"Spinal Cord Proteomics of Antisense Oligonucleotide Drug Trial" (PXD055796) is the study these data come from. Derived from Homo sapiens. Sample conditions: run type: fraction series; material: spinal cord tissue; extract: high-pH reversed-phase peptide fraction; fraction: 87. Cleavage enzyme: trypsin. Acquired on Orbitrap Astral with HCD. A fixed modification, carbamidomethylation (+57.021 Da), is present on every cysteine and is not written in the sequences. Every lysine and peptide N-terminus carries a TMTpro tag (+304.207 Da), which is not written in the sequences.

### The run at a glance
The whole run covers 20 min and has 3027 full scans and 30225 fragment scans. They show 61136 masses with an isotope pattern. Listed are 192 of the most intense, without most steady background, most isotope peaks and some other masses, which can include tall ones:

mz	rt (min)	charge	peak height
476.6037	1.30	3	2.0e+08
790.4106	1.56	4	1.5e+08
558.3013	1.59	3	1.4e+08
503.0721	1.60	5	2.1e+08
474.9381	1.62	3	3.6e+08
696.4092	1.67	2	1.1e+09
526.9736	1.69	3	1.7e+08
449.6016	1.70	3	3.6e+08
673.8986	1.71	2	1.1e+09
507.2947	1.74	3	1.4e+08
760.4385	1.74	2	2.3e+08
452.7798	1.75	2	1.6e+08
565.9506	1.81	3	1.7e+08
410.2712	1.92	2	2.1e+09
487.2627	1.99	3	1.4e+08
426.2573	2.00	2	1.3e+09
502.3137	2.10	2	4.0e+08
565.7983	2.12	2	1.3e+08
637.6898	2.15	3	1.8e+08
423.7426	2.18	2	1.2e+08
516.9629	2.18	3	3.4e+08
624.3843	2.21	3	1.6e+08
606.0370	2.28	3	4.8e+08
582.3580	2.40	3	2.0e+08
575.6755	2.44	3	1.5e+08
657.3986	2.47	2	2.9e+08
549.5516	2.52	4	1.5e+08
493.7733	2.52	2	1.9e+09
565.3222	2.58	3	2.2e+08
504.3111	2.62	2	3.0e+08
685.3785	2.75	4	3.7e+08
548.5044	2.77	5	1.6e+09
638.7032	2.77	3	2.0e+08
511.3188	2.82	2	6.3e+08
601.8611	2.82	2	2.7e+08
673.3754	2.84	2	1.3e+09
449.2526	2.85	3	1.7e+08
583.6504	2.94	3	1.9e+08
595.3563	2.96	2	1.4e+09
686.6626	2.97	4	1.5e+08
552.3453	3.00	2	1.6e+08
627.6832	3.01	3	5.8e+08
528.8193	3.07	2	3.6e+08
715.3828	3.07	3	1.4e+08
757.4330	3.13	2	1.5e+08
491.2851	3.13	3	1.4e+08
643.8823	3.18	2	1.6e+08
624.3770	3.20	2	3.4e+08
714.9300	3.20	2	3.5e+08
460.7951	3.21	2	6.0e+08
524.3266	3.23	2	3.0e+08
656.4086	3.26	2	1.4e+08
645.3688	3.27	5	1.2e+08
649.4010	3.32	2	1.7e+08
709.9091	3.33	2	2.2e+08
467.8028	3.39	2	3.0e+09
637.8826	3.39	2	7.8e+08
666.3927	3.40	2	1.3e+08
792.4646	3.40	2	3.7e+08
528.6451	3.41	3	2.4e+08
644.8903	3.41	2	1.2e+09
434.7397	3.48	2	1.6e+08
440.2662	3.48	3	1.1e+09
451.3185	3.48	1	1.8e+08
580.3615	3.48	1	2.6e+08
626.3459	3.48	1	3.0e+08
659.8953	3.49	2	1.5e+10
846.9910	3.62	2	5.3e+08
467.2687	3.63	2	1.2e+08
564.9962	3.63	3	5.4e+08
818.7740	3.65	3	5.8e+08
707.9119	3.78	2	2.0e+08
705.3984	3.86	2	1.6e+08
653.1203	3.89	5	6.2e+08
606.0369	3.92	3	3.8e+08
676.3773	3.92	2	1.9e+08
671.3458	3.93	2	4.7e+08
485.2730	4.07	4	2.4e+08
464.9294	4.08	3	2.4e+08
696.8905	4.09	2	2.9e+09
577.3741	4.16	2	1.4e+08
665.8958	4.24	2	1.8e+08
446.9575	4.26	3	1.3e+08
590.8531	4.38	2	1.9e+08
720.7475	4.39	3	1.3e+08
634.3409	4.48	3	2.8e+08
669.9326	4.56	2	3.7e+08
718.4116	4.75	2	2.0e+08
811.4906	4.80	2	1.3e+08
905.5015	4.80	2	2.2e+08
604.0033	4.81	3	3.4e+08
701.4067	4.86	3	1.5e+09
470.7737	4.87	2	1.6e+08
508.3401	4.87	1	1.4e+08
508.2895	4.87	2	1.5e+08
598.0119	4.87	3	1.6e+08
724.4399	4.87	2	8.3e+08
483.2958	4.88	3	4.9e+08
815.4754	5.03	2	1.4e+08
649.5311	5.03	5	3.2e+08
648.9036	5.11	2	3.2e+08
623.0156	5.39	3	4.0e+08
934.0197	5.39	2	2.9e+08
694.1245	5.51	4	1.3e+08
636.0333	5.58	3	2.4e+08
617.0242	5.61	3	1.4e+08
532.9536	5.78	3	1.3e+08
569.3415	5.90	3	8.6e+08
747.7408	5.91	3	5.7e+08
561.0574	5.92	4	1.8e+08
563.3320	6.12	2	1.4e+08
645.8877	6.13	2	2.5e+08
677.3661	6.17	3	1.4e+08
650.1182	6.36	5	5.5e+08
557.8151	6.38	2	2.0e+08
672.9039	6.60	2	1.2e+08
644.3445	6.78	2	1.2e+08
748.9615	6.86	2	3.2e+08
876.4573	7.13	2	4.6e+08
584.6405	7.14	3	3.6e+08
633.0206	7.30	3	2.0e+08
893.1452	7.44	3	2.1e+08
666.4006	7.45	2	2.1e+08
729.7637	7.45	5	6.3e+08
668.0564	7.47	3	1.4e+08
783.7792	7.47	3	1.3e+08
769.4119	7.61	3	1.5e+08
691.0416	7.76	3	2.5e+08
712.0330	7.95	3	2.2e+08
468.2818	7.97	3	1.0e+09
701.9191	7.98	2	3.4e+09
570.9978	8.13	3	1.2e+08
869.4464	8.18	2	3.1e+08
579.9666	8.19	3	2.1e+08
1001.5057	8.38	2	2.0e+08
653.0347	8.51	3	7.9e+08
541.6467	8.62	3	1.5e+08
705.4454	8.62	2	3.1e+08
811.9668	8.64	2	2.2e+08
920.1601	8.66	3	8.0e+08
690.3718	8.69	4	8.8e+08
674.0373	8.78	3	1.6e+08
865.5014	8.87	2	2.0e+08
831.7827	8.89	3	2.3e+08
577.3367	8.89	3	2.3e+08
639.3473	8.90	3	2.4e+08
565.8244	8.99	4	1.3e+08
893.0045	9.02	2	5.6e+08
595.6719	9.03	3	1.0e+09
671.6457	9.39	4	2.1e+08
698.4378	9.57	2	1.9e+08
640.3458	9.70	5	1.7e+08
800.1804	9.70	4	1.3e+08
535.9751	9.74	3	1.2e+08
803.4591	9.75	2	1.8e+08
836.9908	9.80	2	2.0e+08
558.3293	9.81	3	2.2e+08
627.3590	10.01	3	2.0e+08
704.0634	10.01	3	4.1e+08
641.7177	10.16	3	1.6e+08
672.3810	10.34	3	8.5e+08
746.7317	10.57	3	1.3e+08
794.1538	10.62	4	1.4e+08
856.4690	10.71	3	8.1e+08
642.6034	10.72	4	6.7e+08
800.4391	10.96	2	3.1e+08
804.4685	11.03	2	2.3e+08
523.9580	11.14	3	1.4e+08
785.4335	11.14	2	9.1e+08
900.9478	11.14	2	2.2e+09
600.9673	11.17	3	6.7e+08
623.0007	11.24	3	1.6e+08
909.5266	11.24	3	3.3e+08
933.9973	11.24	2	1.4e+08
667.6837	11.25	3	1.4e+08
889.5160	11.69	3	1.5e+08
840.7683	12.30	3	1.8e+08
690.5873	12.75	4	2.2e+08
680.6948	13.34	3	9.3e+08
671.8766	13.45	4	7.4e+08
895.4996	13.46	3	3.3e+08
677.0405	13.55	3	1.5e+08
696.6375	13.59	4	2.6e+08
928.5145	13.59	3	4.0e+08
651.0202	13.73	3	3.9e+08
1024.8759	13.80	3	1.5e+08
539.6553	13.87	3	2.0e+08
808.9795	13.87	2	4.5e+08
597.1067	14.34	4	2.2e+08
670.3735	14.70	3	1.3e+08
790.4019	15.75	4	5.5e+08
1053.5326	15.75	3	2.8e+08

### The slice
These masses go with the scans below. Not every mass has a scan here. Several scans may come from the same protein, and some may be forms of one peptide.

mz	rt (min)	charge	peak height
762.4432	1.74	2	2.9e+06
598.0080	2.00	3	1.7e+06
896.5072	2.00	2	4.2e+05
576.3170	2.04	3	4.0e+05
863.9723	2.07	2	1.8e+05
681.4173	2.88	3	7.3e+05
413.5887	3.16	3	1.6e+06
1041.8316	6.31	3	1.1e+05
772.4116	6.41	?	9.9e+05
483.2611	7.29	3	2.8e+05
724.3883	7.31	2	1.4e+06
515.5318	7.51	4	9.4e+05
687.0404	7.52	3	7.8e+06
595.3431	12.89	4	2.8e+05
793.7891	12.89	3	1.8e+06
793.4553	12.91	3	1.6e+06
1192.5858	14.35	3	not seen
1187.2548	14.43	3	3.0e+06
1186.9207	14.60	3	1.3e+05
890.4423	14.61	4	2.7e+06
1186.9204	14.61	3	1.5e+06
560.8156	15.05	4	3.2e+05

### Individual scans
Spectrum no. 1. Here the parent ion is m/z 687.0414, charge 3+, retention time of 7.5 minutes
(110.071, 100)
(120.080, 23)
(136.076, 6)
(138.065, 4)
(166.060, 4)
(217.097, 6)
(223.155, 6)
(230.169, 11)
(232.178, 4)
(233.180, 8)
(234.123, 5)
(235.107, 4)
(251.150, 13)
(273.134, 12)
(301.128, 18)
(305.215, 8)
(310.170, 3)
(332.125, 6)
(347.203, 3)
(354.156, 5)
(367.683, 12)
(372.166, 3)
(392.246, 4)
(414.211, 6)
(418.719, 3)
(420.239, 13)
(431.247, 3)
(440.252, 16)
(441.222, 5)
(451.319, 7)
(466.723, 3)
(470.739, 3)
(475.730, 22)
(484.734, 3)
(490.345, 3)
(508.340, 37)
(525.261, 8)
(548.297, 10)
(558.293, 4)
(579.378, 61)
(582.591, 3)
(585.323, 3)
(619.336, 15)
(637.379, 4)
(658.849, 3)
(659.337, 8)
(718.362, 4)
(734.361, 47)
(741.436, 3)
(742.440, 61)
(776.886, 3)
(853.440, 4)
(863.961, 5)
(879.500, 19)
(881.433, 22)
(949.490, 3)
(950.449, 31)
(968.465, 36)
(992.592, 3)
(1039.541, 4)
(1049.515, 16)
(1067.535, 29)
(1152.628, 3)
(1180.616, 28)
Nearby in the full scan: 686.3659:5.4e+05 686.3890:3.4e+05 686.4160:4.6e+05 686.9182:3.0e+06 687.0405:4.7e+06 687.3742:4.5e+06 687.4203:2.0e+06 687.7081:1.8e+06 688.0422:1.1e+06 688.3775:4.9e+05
Peptide: DQADFSVLHYAGK
Posterior probability: 99%
Protein: Myosin-14 (MYH14, Q7Z406)
Labelled peaks:
immonium H 110.07
immonium F 120.08
immonium Y 136.08
FS-H2O internal 217.10
LH-CO internal 223.16
FS internal 235.11
LH internal 251.15
HY-CO internal 273.13
HY internal 301.13
whole tag 305.22
HYA internal 372.17
a1 392.25
LHY internal 414.21
b1 420.24
y5^2+ 440.25
y1 451.32
y2 508.34
b2 548.30
y3 579.38
b3 619.34
b9^2+ 659.34
b4 734.36
y4 742.44
a5 853.44
y5 879.50
b5 881.43
b6-H2O 950.45
b6 968.47
y6 992.59
a7 1039.54
b7-H2O 1049.52
b7 1067.54
a8 1152.63
b8 1180.62

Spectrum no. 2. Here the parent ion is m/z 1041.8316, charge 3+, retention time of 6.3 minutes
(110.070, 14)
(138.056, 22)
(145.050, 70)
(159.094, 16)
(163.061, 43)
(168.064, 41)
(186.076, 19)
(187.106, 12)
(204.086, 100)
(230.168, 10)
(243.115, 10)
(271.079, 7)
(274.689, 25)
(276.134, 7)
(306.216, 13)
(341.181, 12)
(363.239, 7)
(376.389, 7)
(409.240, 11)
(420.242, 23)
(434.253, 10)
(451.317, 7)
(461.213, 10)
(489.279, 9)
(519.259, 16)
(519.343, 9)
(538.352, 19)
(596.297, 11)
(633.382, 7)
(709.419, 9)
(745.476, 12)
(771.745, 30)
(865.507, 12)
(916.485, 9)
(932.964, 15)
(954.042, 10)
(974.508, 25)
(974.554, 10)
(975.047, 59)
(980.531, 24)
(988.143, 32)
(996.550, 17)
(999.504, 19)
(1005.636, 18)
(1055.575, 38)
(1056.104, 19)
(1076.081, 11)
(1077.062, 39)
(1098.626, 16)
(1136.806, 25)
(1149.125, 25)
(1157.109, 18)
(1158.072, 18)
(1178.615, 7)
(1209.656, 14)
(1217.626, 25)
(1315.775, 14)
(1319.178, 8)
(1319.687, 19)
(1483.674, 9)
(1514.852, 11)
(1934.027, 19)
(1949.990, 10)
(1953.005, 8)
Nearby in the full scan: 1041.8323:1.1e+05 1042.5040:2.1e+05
Peptide: ENVGIYN[Glycan:HexNAc2Hex6]LSK
Posterior probability: 90%
Protein: BOS complex subunit NOMO1 (NOMO1, Q15155) (or a close relative)
Labelled peaks:
ox HexNAc fragment 138.06
ox HexNAc-2H2O 168.06
ox HexNAc-H2O 186.08
ox HexNAc 204.09
b1 434.25
y1 451.32
y2 538.35
Y3^3+ 771.75
b6 980.53
Y2^2+ 1076.08
y7 1098.63
Y3^2+ 1157.11

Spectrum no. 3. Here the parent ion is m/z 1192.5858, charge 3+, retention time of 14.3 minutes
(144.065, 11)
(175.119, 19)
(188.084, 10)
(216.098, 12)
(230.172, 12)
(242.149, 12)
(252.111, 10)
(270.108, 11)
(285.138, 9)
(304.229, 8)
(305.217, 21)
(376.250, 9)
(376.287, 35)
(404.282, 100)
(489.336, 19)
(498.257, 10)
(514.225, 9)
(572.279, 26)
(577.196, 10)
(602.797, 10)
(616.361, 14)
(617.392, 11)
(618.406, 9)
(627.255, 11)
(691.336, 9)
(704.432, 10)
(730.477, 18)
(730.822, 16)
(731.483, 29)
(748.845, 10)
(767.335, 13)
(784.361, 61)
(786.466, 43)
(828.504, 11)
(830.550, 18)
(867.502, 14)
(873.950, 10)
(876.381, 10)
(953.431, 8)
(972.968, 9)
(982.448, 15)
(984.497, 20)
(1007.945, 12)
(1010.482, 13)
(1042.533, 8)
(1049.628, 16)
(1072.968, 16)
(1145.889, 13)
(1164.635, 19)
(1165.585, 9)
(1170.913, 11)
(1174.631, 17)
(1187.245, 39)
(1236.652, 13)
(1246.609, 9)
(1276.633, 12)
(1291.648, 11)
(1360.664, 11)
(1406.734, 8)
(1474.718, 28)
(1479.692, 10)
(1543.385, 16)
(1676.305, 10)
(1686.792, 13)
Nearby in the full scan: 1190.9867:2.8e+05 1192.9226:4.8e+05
Peptide: VPDGLPSALEQLYM[Oxidation]EHNNVYTVPDSYFR isolated at M+1
Posterior probability: 65%
Alternative assignments: VPDGLP[Oxidation]SALEQLYMEHNNVYTVPDSYFR isolated at M+1 [25%]
The peaks do not settle the modification site.
Protein: Fibromodulin (FMOD, Q06828)
Labelled peaks (best match):
y1 175.12
PDG internal 270.11
a1 376.29
b1 404.28
PSALE internal 498.26
y4 572.28
b3 616.36
y6-NH3 767.34
y6 784.36
b5 786.47
prec-CH4SO^3+ 1170.91
y10 1246.61

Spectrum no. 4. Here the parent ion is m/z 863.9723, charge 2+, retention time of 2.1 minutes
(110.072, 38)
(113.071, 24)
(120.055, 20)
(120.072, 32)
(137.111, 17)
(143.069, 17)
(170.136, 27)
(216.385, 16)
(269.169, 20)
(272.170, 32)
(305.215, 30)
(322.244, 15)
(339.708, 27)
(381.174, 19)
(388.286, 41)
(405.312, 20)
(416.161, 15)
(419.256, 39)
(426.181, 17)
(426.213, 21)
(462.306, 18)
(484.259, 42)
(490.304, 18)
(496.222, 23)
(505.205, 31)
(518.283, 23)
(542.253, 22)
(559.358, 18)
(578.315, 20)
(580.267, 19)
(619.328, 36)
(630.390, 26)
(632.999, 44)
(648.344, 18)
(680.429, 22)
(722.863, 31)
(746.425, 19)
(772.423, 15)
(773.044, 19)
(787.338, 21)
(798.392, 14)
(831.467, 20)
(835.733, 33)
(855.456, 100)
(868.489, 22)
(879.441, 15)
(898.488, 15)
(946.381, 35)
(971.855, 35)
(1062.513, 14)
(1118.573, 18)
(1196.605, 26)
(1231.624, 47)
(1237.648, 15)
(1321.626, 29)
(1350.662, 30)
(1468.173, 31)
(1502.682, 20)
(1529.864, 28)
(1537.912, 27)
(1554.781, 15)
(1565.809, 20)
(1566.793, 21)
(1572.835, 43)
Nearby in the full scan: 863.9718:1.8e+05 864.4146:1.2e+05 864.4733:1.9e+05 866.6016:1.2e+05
Peptide: NAPAGGSGMASAK
Posterior probability: 99%
Protein: Alpha-1A adrenergic receptor (ADRA1A, P35348)
Labelled peaks:
whole tag 305.22
b1 419.26
a2 462.31
b2 490.30
a3 559.36
y11^2+ 619.33
y4 680.43
b6 772.42
prec-NH3^2+ 855.46
y6 868.49
b10 1118.57
y11 1237.65

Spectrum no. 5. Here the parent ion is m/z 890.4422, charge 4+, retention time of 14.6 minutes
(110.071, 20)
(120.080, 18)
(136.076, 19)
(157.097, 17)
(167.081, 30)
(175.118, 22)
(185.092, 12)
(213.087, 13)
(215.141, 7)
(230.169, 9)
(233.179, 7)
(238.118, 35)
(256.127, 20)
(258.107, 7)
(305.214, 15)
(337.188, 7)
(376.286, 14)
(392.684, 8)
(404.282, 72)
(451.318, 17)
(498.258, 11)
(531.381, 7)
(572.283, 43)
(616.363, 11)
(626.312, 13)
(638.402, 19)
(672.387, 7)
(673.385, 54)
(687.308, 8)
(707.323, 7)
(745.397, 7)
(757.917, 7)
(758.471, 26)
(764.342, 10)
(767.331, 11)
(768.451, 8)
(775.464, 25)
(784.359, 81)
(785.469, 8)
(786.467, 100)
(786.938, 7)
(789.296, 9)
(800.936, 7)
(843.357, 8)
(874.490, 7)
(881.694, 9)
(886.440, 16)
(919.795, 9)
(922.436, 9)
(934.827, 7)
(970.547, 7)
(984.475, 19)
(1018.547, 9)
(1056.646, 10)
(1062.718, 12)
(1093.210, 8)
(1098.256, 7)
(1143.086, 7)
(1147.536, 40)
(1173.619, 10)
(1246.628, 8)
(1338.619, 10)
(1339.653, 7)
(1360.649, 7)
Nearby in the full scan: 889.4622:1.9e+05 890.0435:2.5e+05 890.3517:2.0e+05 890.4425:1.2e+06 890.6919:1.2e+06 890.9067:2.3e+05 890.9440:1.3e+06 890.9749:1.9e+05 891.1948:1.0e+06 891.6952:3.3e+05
Peptide: VPDGLPSALEQLYMEHNNVYTVPDSYFR
Posterior probability: 99%
Protein: Fibromodulin (FMOD, Q06828)
Labelled peaks:
immonium H 110.07
immonium F 120.08
immonium Y 136.08
PS-CO internal 157.10
PS-H2O internal 167.08
y1 175.12
PS internal 185.09
PD internal 213.09
PSA-H2O internal 238.12
PSA internal 256.13
EQ internal 258.11
whole tag 305.21
a1 376.29
y6^2+ 392.68
b1 404.28
PSALE internal 498.26
y4 572.28
b3 616.36
PSALEQ internal 626.31
b4 673.39
y5 687.31
a5 758.47
y6-NH3 767.33
b5-H2O 768.45
y6 784.36
b5 786.47
b7 970.55
y8 984.48
y9 1147.54
y22^2+ 1338.62
y11 1360.65

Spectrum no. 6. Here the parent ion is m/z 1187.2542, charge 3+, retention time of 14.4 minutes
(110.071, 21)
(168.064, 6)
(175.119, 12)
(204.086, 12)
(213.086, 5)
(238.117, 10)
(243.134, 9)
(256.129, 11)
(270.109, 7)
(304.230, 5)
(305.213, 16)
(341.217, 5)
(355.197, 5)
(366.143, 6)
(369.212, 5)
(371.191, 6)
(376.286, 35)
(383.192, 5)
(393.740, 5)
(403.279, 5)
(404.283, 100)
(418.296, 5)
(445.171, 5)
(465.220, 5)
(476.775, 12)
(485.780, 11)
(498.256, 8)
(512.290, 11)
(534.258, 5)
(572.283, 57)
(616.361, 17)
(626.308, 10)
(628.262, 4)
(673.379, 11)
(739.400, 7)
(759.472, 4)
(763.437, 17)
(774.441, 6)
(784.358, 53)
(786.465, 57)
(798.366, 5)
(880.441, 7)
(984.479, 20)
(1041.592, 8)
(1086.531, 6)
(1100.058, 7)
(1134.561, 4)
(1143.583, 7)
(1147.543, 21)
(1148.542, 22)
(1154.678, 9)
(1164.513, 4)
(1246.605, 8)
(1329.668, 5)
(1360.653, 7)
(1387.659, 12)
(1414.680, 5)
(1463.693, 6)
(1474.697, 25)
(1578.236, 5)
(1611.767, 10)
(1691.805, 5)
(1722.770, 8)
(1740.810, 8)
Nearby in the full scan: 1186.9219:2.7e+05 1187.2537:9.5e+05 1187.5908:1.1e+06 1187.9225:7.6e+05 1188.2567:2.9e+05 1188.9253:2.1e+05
Peptide: VPDGLPSALEQLYMEHNNVYTVPDSYFR isolated at M+1
Posterior probability: 99%
Protein: Fibromodulin (FMOD, Q06828)
Labelled peaks:
immonium H 110.07
y1 175.12
PD internal 213.09
PSA-H2O internal 238.12
LE internal 243.13
PSA internal 256.13
PDG internal 270.11
whole tag 305.21
GLPS internal 355.20
LPSA internal 369.21
LEQ internal 371.19
a1 376.29
PDGL internal 383.19
b1 404.28
HNNV internal 465.22
PSALE internal 498.26
EQLY internal 534.26
y4 572.28
b3 616.36
b4 673.38
y6 784.36
b5 786.47
y8 984.48
b8 1041.59
b17^2+ 1100.06
y9 1147.54
y9 isotope 1148.54
b9 1154.68
y10 1246.61
b21-H2O^2+ 1329.67
y11 1360.65
y25-NH3^2+ 1463.69
y12 1474.70
y27^2+ 1578.24
y13 1611.77
y14-H2O 1722.77
y14 1740.81

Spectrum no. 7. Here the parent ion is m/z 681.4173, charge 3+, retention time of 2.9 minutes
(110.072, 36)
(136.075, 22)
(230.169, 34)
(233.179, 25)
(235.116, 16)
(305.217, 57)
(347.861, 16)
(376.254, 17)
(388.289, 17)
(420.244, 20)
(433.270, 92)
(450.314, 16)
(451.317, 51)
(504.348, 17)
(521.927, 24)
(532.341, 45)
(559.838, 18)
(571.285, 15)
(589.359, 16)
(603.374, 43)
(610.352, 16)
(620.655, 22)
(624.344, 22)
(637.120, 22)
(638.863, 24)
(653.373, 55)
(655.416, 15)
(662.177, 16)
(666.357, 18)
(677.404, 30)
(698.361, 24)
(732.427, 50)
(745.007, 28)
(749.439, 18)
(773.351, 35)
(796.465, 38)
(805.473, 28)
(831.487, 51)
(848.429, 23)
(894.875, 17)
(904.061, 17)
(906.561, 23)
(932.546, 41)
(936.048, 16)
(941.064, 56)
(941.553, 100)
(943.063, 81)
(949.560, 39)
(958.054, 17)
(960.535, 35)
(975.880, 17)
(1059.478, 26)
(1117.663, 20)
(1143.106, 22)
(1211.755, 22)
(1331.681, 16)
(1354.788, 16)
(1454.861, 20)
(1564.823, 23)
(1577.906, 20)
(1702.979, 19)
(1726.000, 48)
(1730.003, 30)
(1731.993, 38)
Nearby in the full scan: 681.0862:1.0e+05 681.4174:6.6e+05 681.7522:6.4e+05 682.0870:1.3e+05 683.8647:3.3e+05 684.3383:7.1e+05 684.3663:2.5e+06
Peptide: QVAEVEAQKK
Posterior probability: 99%
Protein: Golgin subfamily A member 4 (GOLGA4, Q13439)
Labelled peaks:
b1 433.27
y1 451.32
a2 504.35
b2 532.34
b3 603.37
b4 732.43
b9^2+ 796.47
b5 831.49
b6 960.54
y5 1211.76

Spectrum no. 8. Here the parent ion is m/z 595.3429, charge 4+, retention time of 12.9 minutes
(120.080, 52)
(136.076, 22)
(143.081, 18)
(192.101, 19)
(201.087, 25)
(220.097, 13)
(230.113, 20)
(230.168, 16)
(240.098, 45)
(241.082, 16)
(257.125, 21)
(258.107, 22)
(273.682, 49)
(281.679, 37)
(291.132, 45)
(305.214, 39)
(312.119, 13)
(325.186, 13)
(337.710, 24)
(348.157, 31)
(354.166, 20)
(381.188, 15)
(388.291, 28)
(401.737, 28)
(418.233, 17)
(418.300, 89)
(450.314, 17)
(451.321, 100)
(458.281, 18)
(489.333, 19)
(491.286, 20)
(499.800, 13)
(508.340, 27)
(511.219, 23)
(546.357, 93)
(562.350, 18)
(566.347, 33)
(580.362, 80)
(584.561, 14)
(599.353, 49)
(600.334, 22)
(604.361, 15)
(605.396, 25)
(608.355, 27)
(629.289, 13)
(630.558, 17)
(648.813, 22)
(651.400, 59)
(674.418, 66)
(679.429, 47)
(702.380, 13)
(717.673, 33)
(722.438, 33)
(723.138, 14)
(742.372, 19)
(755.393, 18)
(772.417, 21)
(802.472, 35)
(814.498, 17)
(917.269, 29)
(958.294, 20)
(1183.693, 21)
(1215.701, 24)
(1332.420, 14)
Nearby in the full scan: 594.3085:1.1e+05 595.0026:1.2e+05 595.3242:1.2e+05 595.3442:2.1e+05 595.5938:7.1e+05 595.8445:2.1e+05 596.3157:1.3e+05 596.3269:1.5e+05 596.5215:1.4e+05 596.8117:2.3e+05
Peptide: LQQQLTQAAQELAAEK
Posterior probability: 99%
Protein: Early endosome antigen 1 (EEA1, Q15075)
Labelled peaks:
y2-H2O^2+ 281.68
whole tag 305.21
b1 418.30
y1 451.32
b2 546.36
y2-H2O 562.35
y2 580.36
y3 651.40
b3 674.42
y4 722.44
b4 802.47
b8 1215.70

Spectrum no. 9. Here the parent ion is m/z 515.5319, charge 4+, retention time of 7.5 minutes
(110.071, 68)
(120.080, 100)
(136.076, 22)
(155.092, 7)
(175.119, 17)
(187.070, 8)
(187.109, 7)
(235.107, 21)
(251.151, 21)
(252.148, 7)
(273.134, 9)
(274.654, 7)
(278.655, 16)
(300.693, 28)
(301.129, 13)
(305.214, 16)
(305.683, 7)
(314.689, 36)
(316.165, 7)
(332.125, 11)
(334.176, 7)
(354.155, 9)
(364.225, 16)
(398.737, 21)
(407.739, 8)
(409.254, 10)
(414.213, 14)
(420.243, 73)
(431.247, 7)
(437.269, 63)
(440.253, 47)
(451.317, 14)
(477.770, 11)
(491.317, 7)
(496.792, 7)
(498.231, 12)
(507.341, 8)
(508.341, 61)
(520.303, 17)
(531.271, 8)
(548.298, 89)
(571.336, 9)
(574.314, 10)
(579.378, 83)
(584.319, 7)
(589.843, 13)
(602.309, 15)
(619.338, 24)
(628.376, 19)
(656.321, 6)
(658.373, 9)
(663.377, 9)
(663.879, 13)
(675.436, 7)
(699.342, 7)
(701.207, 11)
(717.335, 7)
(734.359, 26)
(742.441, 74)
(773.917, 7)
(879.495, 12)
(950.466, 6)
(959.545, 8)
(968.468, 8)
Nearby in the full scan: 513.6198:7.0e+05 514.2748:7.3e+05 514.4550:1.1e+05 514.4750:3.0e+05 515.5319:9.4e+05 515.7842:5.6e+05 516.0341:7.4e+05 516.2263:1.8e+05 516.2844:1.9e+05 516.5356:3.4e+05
The same neutral mass as scan 1, in a different charge state and at about the same time. Recurring here: scan 1's b4, b6, y1, y2, y3, y4, y5 and y5^2+.
Peptide: DQADFSVLHYAGK
Posterior probability: 99%
Protein: Myosin-14 (MYH14, Q7Z406)
Labelled peaks:
immonium H 110.07
immonium F 120.08
immonium Y 136.08
AD internal 187.07
SV internal 187.11
FS internal 235.11
LH internal 251.15
HY-CO internal 273.13
HY internal 301.13
whole tag 305.21
FSV-H2O internal 316.17
FSV internal 334.18
LHY internal 414.21
b1 420.24
y5^2+ 440.25
y1 451.32
y2-NH3 491.32
y6^2+ 496.79
y2 508.34
a2 520.30
b2-NH3 531.27
b2 548.30
y3 579.38
y8^2+ 589.84
b3-NH3 602.31
b3 619.34
y9^2+ 663.38
y9^2+ isotope 663.88
b4-NH3 717.34
b4 734.36
y4 742.44
y5 879.50
b6-H2O 950.47
b6 968.47

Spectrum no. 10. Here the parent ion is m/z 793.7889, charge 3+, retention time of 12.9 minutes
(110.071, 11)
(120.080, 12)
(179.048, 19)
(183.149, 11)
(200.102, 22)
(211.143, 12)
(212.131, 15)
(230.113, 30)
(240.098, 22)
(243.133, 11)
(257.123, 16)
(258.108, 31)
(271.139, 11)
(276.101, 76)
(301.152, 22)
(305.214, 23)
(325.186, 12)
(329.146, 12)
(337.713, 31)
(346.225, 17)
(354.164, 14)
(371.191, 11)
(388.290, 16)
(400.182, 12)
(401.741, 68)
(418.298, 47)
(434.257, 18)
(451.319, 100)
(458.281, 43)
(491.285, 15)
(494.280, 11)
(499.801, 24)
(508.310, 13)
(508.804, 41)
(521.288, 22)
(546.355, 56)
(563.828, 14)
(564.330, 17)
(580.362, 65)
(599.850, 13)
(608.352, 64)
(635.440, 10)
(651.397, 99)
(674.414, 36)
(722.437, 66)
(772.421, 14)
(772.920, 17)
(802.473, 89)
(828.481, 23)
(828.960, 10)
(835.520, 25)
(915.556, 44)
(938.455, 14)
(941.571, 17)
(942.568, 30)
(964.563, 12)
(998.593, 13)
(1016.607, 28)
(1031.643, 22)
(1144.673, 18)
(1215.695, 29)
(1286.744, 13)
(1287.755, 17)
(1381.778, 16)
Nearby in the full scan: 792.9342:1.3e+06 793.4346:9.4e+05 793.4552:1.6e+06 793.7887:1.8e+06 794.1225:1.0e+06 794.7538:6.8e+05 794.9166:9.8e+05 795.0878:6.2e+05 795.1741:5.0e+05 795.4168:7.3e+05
Peptide: LQQQLTQAAQELAAEK isolated at M+1
Posterior probability: 99%
Protein: Early endosome antigen 1 (EEA1, Q15075)
Labelled peaks:
QA internal 200.10
TQ internal 230.11
QE-H2O internal 240.10
EL internal 243.13
QQ internal 257.12
QE internal 258.11
QAA internal 271.14
TQA internal 301.15
whole tag 305.21
AQE internal 329.15
QEL internal 371.19
AAQE internal 400.18
b1 418.30
y1 451.32
b2 546.36
y2 580.36
y3 651.40
b3 674.41
y4 722.44
b4 802.47
y5 835.52
b5 915.56
y6 964.56
b6-H2O 998.59
b6 1016.61
b7 1144.67
b8 1215.70
b9 1286.74
b9 isotope 1287.76

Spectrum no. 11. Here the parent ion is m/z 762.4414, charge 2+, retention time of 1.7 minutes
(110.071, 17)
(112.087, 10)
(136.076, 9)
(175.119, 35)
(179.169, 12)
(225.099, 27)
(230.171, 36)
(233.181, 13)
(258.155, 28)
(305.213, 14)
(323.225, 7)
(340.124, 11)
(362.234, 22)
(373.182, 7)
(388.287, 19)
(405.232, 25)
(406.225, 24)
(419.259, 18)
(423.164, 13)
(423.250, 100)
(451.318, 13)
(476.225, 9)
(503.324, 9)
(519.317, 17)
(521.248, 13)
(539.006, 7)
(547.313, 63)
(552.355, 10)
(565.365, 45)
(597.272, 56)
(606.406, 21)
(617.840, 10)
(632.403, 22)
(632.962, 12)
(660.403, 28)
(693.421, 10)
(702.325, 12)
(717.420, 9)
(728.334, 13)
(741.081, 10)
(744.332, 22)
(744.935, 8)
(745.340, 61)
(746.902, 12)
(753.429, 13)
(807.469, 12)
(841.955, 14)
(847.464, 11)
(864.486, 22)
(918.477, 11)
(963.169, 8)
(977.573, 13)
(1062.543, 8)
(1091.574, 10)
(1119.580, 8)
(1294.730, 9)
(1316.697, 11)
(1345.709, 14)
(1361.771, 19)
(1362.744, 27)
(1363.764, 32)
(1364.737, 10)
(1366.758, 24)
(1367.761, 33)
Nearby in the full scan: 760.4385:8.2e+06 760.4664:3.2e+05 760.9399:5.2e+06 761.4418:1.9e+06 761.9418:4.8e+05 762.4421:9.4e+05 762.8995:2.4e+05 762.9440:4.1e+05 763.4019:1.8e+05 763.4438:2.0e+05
Peptide: NQIGNQNK
Posterior probability: 99%
Protein: Early endosome antigen 1 (EEA1, Q15075)
Labelled peaks:
whole tag 305.21
b1 419.26
y1 451.32
a2 519.32
b2 547.31
y2 565.37
a3 632.40
b3 660.40
y3 693.42
b4 717.42
prec-H2O^2+ 753.43
y4 807.47
y5-NH3 847.46
y5 864.49
y6 977.57

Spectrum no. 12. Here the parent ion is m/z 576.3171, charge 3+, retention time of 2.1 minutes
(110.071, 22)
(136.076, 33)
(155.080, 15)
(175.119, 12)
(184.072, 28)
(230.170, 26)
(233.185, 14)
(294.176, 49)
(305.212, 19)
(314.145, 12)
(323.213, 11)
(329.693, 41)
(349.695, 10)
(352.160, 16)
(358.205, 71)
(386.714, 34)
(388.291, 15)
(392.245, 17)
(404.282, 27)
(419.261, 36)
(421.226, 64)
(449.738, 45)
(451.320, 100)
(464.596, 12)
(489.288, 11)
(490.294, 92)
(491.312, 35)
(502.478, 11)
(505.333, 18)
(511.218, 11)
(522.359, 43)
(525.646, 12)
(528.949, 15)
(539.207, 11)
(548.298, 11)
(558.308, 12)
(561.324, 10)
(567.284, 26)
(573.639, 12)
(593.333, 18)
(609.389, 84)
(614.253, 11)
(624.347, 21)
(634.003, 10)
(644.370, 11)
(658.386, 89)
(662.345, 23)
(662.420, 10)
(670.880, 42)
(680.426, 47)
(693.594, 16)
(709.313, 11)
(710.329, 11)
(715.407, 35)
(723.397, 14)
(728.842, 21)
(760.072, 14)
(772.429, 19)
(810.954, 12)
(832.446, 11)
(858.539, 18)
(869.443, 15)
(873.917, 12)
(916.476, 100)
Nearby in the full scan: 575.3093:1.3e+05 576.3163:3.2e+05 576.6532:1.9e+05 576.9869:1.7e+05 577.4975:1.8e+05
Same neutral mass as scan 4, at another charge and at about the same time. The peaks in common include that scan's b1, b2, b6 and y4.
Peptide: NAPAGGSGMASAK
Posterior probability: 99%
Protein: Alpha-1A adrenergic receptor (ADRA1A, P35348)
Labelled peaks:
whole tag 305.21
b1 419.26
y1 451.32
b2 490.29
y2-NH3 505.33
y2 522.36
y3 609.39
b4 658.39
y4-H2O 662.42
y4 680.43
b5 715.41
b6 772.43
b8 916.48

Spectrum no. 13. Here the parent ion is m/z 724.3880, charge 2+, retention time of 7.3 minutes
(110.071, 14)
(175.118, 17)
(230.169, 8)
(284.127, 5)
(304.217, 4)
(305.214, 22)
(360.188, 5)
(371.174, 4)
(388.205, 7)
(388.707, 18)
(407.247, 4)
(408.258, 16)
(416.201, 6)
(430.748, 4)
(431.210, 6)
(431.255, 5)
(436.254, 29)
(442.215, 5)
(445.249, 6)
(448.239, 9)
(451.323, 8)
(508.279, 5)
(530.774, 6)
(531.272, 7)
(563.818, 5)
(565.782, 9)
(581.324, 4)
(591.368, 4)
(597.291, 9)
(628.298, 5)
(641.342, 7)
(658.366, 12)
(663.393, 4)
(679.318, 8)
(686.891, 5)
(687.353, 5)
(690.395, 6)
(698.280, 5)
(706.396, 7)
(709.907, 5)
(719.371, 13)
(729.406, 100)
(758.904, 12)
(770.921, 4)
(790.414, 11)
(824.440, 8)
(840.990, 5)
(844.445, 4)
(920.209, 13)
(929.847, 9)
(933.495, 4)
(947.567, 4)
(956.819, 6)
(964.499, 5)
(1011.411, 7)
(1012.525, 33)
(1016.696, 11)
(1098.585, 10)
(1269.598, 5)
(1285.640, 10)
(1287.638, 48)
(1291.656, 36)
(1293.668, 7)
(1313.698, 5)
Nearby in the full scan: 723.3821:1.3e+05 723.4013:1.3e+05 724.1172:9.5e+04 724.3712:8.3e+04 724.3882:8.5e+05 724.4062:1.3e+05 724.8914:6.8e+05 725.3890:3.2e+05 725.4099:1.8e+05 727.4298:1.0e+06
Peptide: MPADAPLCLR
Posterior probability: 99%
Protein: Fibromodulin (FMOD, Q06828)
Labelled peaks:
y1 175.12
whole tag 305.21
PLC internal 371.17
a1 408.26
y3-NH3 431.21
b1 436.25
y3 448.24
y5-NH3 641.34
y5 658.37
b4 719.37
y6 729.41
b5 790.41
y7 844.45
y9 1012.53

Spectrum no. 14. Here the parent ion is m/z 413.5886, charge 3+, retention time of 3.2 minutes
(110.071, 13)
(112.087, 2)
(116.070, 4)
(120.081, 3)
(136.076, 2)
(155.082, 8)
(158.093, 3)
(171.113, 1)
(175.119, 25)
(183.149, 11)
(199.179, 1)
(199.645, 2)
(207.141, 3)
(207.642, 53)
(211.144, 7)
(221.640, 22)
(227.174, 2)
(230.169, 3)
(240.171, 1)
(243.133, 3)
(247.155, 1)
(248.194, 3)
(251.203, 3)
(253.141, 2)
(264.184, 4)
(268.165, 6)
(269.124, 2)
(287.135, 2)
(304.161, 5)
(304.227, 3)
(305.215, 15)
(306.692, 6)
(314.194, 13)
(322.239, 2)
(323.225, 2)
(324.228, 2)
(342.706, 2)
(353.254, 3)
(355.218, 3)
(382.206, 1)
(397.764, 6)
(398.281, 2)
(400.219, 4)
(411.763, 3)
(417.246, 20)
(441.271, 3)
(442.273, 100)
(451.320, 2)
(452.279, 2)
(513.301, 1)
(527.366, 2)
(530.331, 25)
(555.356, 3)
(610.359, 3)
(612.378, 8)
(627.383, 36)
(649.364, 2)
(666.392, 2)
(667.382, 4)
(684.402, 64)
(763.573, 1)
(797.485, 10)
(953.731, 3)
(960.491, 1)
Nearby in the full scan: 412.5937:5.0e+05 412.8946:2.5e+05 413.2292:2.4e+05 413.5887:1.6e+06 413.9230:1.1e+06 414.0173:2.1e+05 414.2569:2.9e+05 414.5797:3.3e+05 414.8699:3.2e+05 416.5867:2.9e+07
Peptide: HIGPLLER
Posterior probability: 99%
Protein: Dynein axonemal assembly factor 5 (DNAAF5, Q86Y56)
Labelled peaks:
immonium H 110.07
immonium R-NH3 112.09
GP internal 155.08
y1-NH3 158.09
IG internal 171.11
y1 175.12
PL-CO internal 183.15
LL-CO internal 199.18
PL internal 211.14
b1^2+ 221.64
LL internal 227.17
LE internal 243.13
IGP internal 268.17
y2-NH3 287.14
y2 304.16
whole tag 305.22
b3^2+ 306.69
y5^2+ 314.19
PLL internal 324.23
y6^2+ 342.71
b4^2+ 355.22
y3-NH3 400.22
b5^2+ 411.76
y3 417.25
b1 442.27
y4-NH3 513.30
a2 527.37
y4 530.33
b2 555.36
y5-NH3 610.36
b3 612.38
y5 627.38
y6-H2O 666.39
y6-NH3 667.38
y6 684.40
y7 797.49

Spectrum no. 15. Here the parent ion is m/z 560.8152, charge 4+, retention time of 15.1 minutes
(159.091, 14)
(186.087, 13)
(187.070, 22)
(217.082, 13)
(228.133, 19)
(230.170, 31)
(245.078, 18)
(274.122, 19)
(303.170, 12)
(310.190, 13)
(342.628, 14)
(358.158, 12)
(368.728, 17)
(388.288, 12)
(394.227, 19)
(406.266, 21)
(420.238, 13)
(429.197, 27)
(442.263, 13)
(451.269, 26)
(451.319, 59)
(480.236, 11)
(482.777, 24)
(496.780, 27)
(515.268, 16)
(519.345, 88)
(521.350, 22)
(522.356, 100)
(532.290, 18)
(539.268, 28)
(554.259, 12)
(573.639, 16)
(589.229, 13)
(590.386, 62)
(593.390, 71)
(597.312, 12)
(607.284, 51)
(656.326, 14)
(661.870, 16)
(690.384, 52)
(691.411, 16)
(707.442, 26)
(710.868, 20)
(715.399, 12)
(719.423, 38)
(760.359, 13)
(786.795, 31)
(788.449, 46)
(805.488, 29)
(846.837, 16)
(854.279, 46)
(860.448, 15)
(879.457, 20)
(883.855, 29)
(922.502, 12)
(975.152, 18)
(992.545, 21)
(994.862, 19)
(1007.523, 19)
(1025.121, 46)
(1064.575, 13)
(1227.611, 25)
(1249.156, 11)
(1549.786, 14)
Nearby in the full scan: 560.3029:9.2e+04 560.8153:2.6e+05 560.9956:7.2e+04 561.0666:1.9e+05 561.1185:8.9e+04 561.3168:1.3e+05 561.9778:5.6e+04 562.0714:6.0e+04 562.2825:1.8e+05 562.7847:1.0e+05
Peptide: TIAECLADELINAAK
Posterior probability: 99%
Protein: Small ribosomal subunit protein uS7 (RPS5, P46782)
Labelled peaks:
DEL internal 358.16
b1 406.27
LADE internal 429.20
y1 451.32
b2 519.35
y2 522.36
b3 590.39
y3 593.39
y4 707.44
b4 719.42
b5 879.46
b6 992.55

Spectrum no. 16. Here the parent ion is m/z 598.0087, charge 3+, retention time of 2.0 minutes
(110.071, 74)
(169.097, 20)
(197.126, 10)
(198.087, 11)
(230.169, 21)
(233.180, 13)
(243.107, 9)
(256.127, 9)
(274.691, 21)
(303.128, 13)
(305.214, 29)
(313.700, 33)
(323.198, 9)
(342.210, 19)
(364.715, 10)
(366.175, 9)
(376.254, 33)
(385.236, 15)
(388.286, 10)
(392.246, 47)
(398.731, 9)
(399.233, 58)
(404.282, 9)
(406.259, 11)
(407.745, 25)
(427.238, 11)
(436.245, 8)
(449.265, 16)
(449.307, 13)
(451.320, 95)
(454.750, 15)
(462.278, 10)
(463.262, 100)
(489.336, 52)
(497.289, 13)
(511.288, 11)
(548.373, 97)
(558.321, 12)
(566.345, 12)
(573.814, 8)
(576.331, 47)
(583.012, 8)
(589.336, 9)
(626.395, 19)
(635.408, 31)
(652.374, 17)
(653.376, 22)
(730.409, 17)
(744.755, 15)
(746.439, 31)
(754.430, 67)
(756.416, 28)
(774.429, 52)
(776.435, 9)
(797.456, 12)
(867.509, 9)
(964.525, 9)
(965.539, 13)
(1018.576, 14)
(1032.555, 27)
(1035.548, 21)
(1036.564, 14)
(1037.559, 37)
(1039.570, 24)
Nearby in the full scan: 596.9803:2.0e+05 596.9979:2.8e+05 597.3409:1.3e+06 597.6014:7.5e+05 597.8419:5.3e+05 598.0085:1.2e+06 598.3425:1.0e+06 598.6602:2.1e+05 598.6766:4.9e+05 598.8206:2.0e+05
Peptide: ALHGNQITSDK
Posterior probability: 99%
Protein: Fibromodulin (FMOD, Q06828)
Labelled peaks:
immonium H 110.07
NQ internal 243.11
whole tag 305.21
b3^2+ 313.70
b4^2+ 342.21
b1 376.25
b5^2+ 399.23
y1 451.32
b6-NH3^2+ 454.75
b6^2+ 463.26
b2 489.34
b7-NH3^2+ 511.29
y2 566.35
b3 626.40
y3 653.38
y4 754.43
b5 797.46
y5 867.51

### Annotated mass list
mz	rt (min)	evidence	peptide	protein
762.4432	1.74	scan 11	NQIGNQNK	EEA1
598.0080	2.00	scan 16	ALHGNQITSDK	FMOD
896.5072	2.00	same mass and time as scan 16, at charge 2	ALHGNQITSDK	FMOD
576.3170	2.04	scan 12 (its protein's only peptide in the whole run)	NAPAGGSGMASAK	ADRA1A (rests on one peptide)
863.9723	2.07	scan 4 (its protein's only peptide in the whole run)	NAPAGGSGMASAK	ADRA1A (rests on one peptide)
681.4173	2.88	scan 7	QVAEVEAQKK	GOLGA4
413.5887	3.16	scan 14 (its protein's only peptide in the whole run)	HIGPLLER	DNAAF5 (rests on one peptide)
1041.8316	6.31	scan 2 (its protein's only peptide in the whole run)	ENVGIYN[Glycan:HexNAc2Hex6]LSK	NOMO1 (or a close relative) (rests on one peptide)
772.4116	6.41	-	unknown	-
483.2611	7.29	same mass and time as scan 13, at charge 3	MPADAPLCLR	FMOD
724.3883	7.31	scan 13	MPADAPLCLR	FMOD
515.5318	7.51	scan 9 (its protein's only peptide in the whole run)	DQADFSVLHYAGK	MYH14 (rests on one peptide)
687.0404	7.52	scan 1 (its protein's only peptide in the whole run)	DQADFSVLHYAGK	MYH14 (rests on one peptide)
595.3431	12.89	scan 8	LQQQLTQAAQELAAEK	EEA1
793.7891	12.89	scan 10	LQQQLTQAAQELAAEK isolated at M+1	EEA1
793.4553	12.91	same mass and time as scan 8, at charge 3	LQQQLTQAAQELAAEK	EEA1
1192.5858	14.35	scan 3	VPDGLPSALEQLYM[Oxidation]EHNNVYTVPDSYFR isolated at M+1 (site uncertain)	FMOD
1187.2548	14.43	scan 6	VPDGLPSALEQLYMEHNNVYTVPDSYFR isolated at M+1	FMOD
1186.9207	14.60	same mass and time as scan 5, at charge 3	VPDGLPSALEQLYMEHNNVYTVPDSYFR	FMOD
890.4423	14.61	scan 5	VPDGLPSALEQLYMEHNNVYTVPDSYFR	FMOD
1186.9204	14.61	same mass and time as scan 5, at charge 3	VPDGLPSALEQLYMEHNNVYTVPDSYFR	FMOD
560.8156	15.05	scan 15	TIAECLADELINAAK	RPS5

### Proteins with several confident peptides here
- Scans 3, 5, 6, 13 and 16: 3 peptides of Fibromodulin (FMOD, Q06828). These scans cover residues 135-145, 238-265 and 360-369 of its 376 residues.
- Scans 8, 10 and 11: 2 peptides of Early endosome antigen 1 (EEA1, Q15075). These scans cover residues 996-1011 and 1068-1075 of its 1411 residues.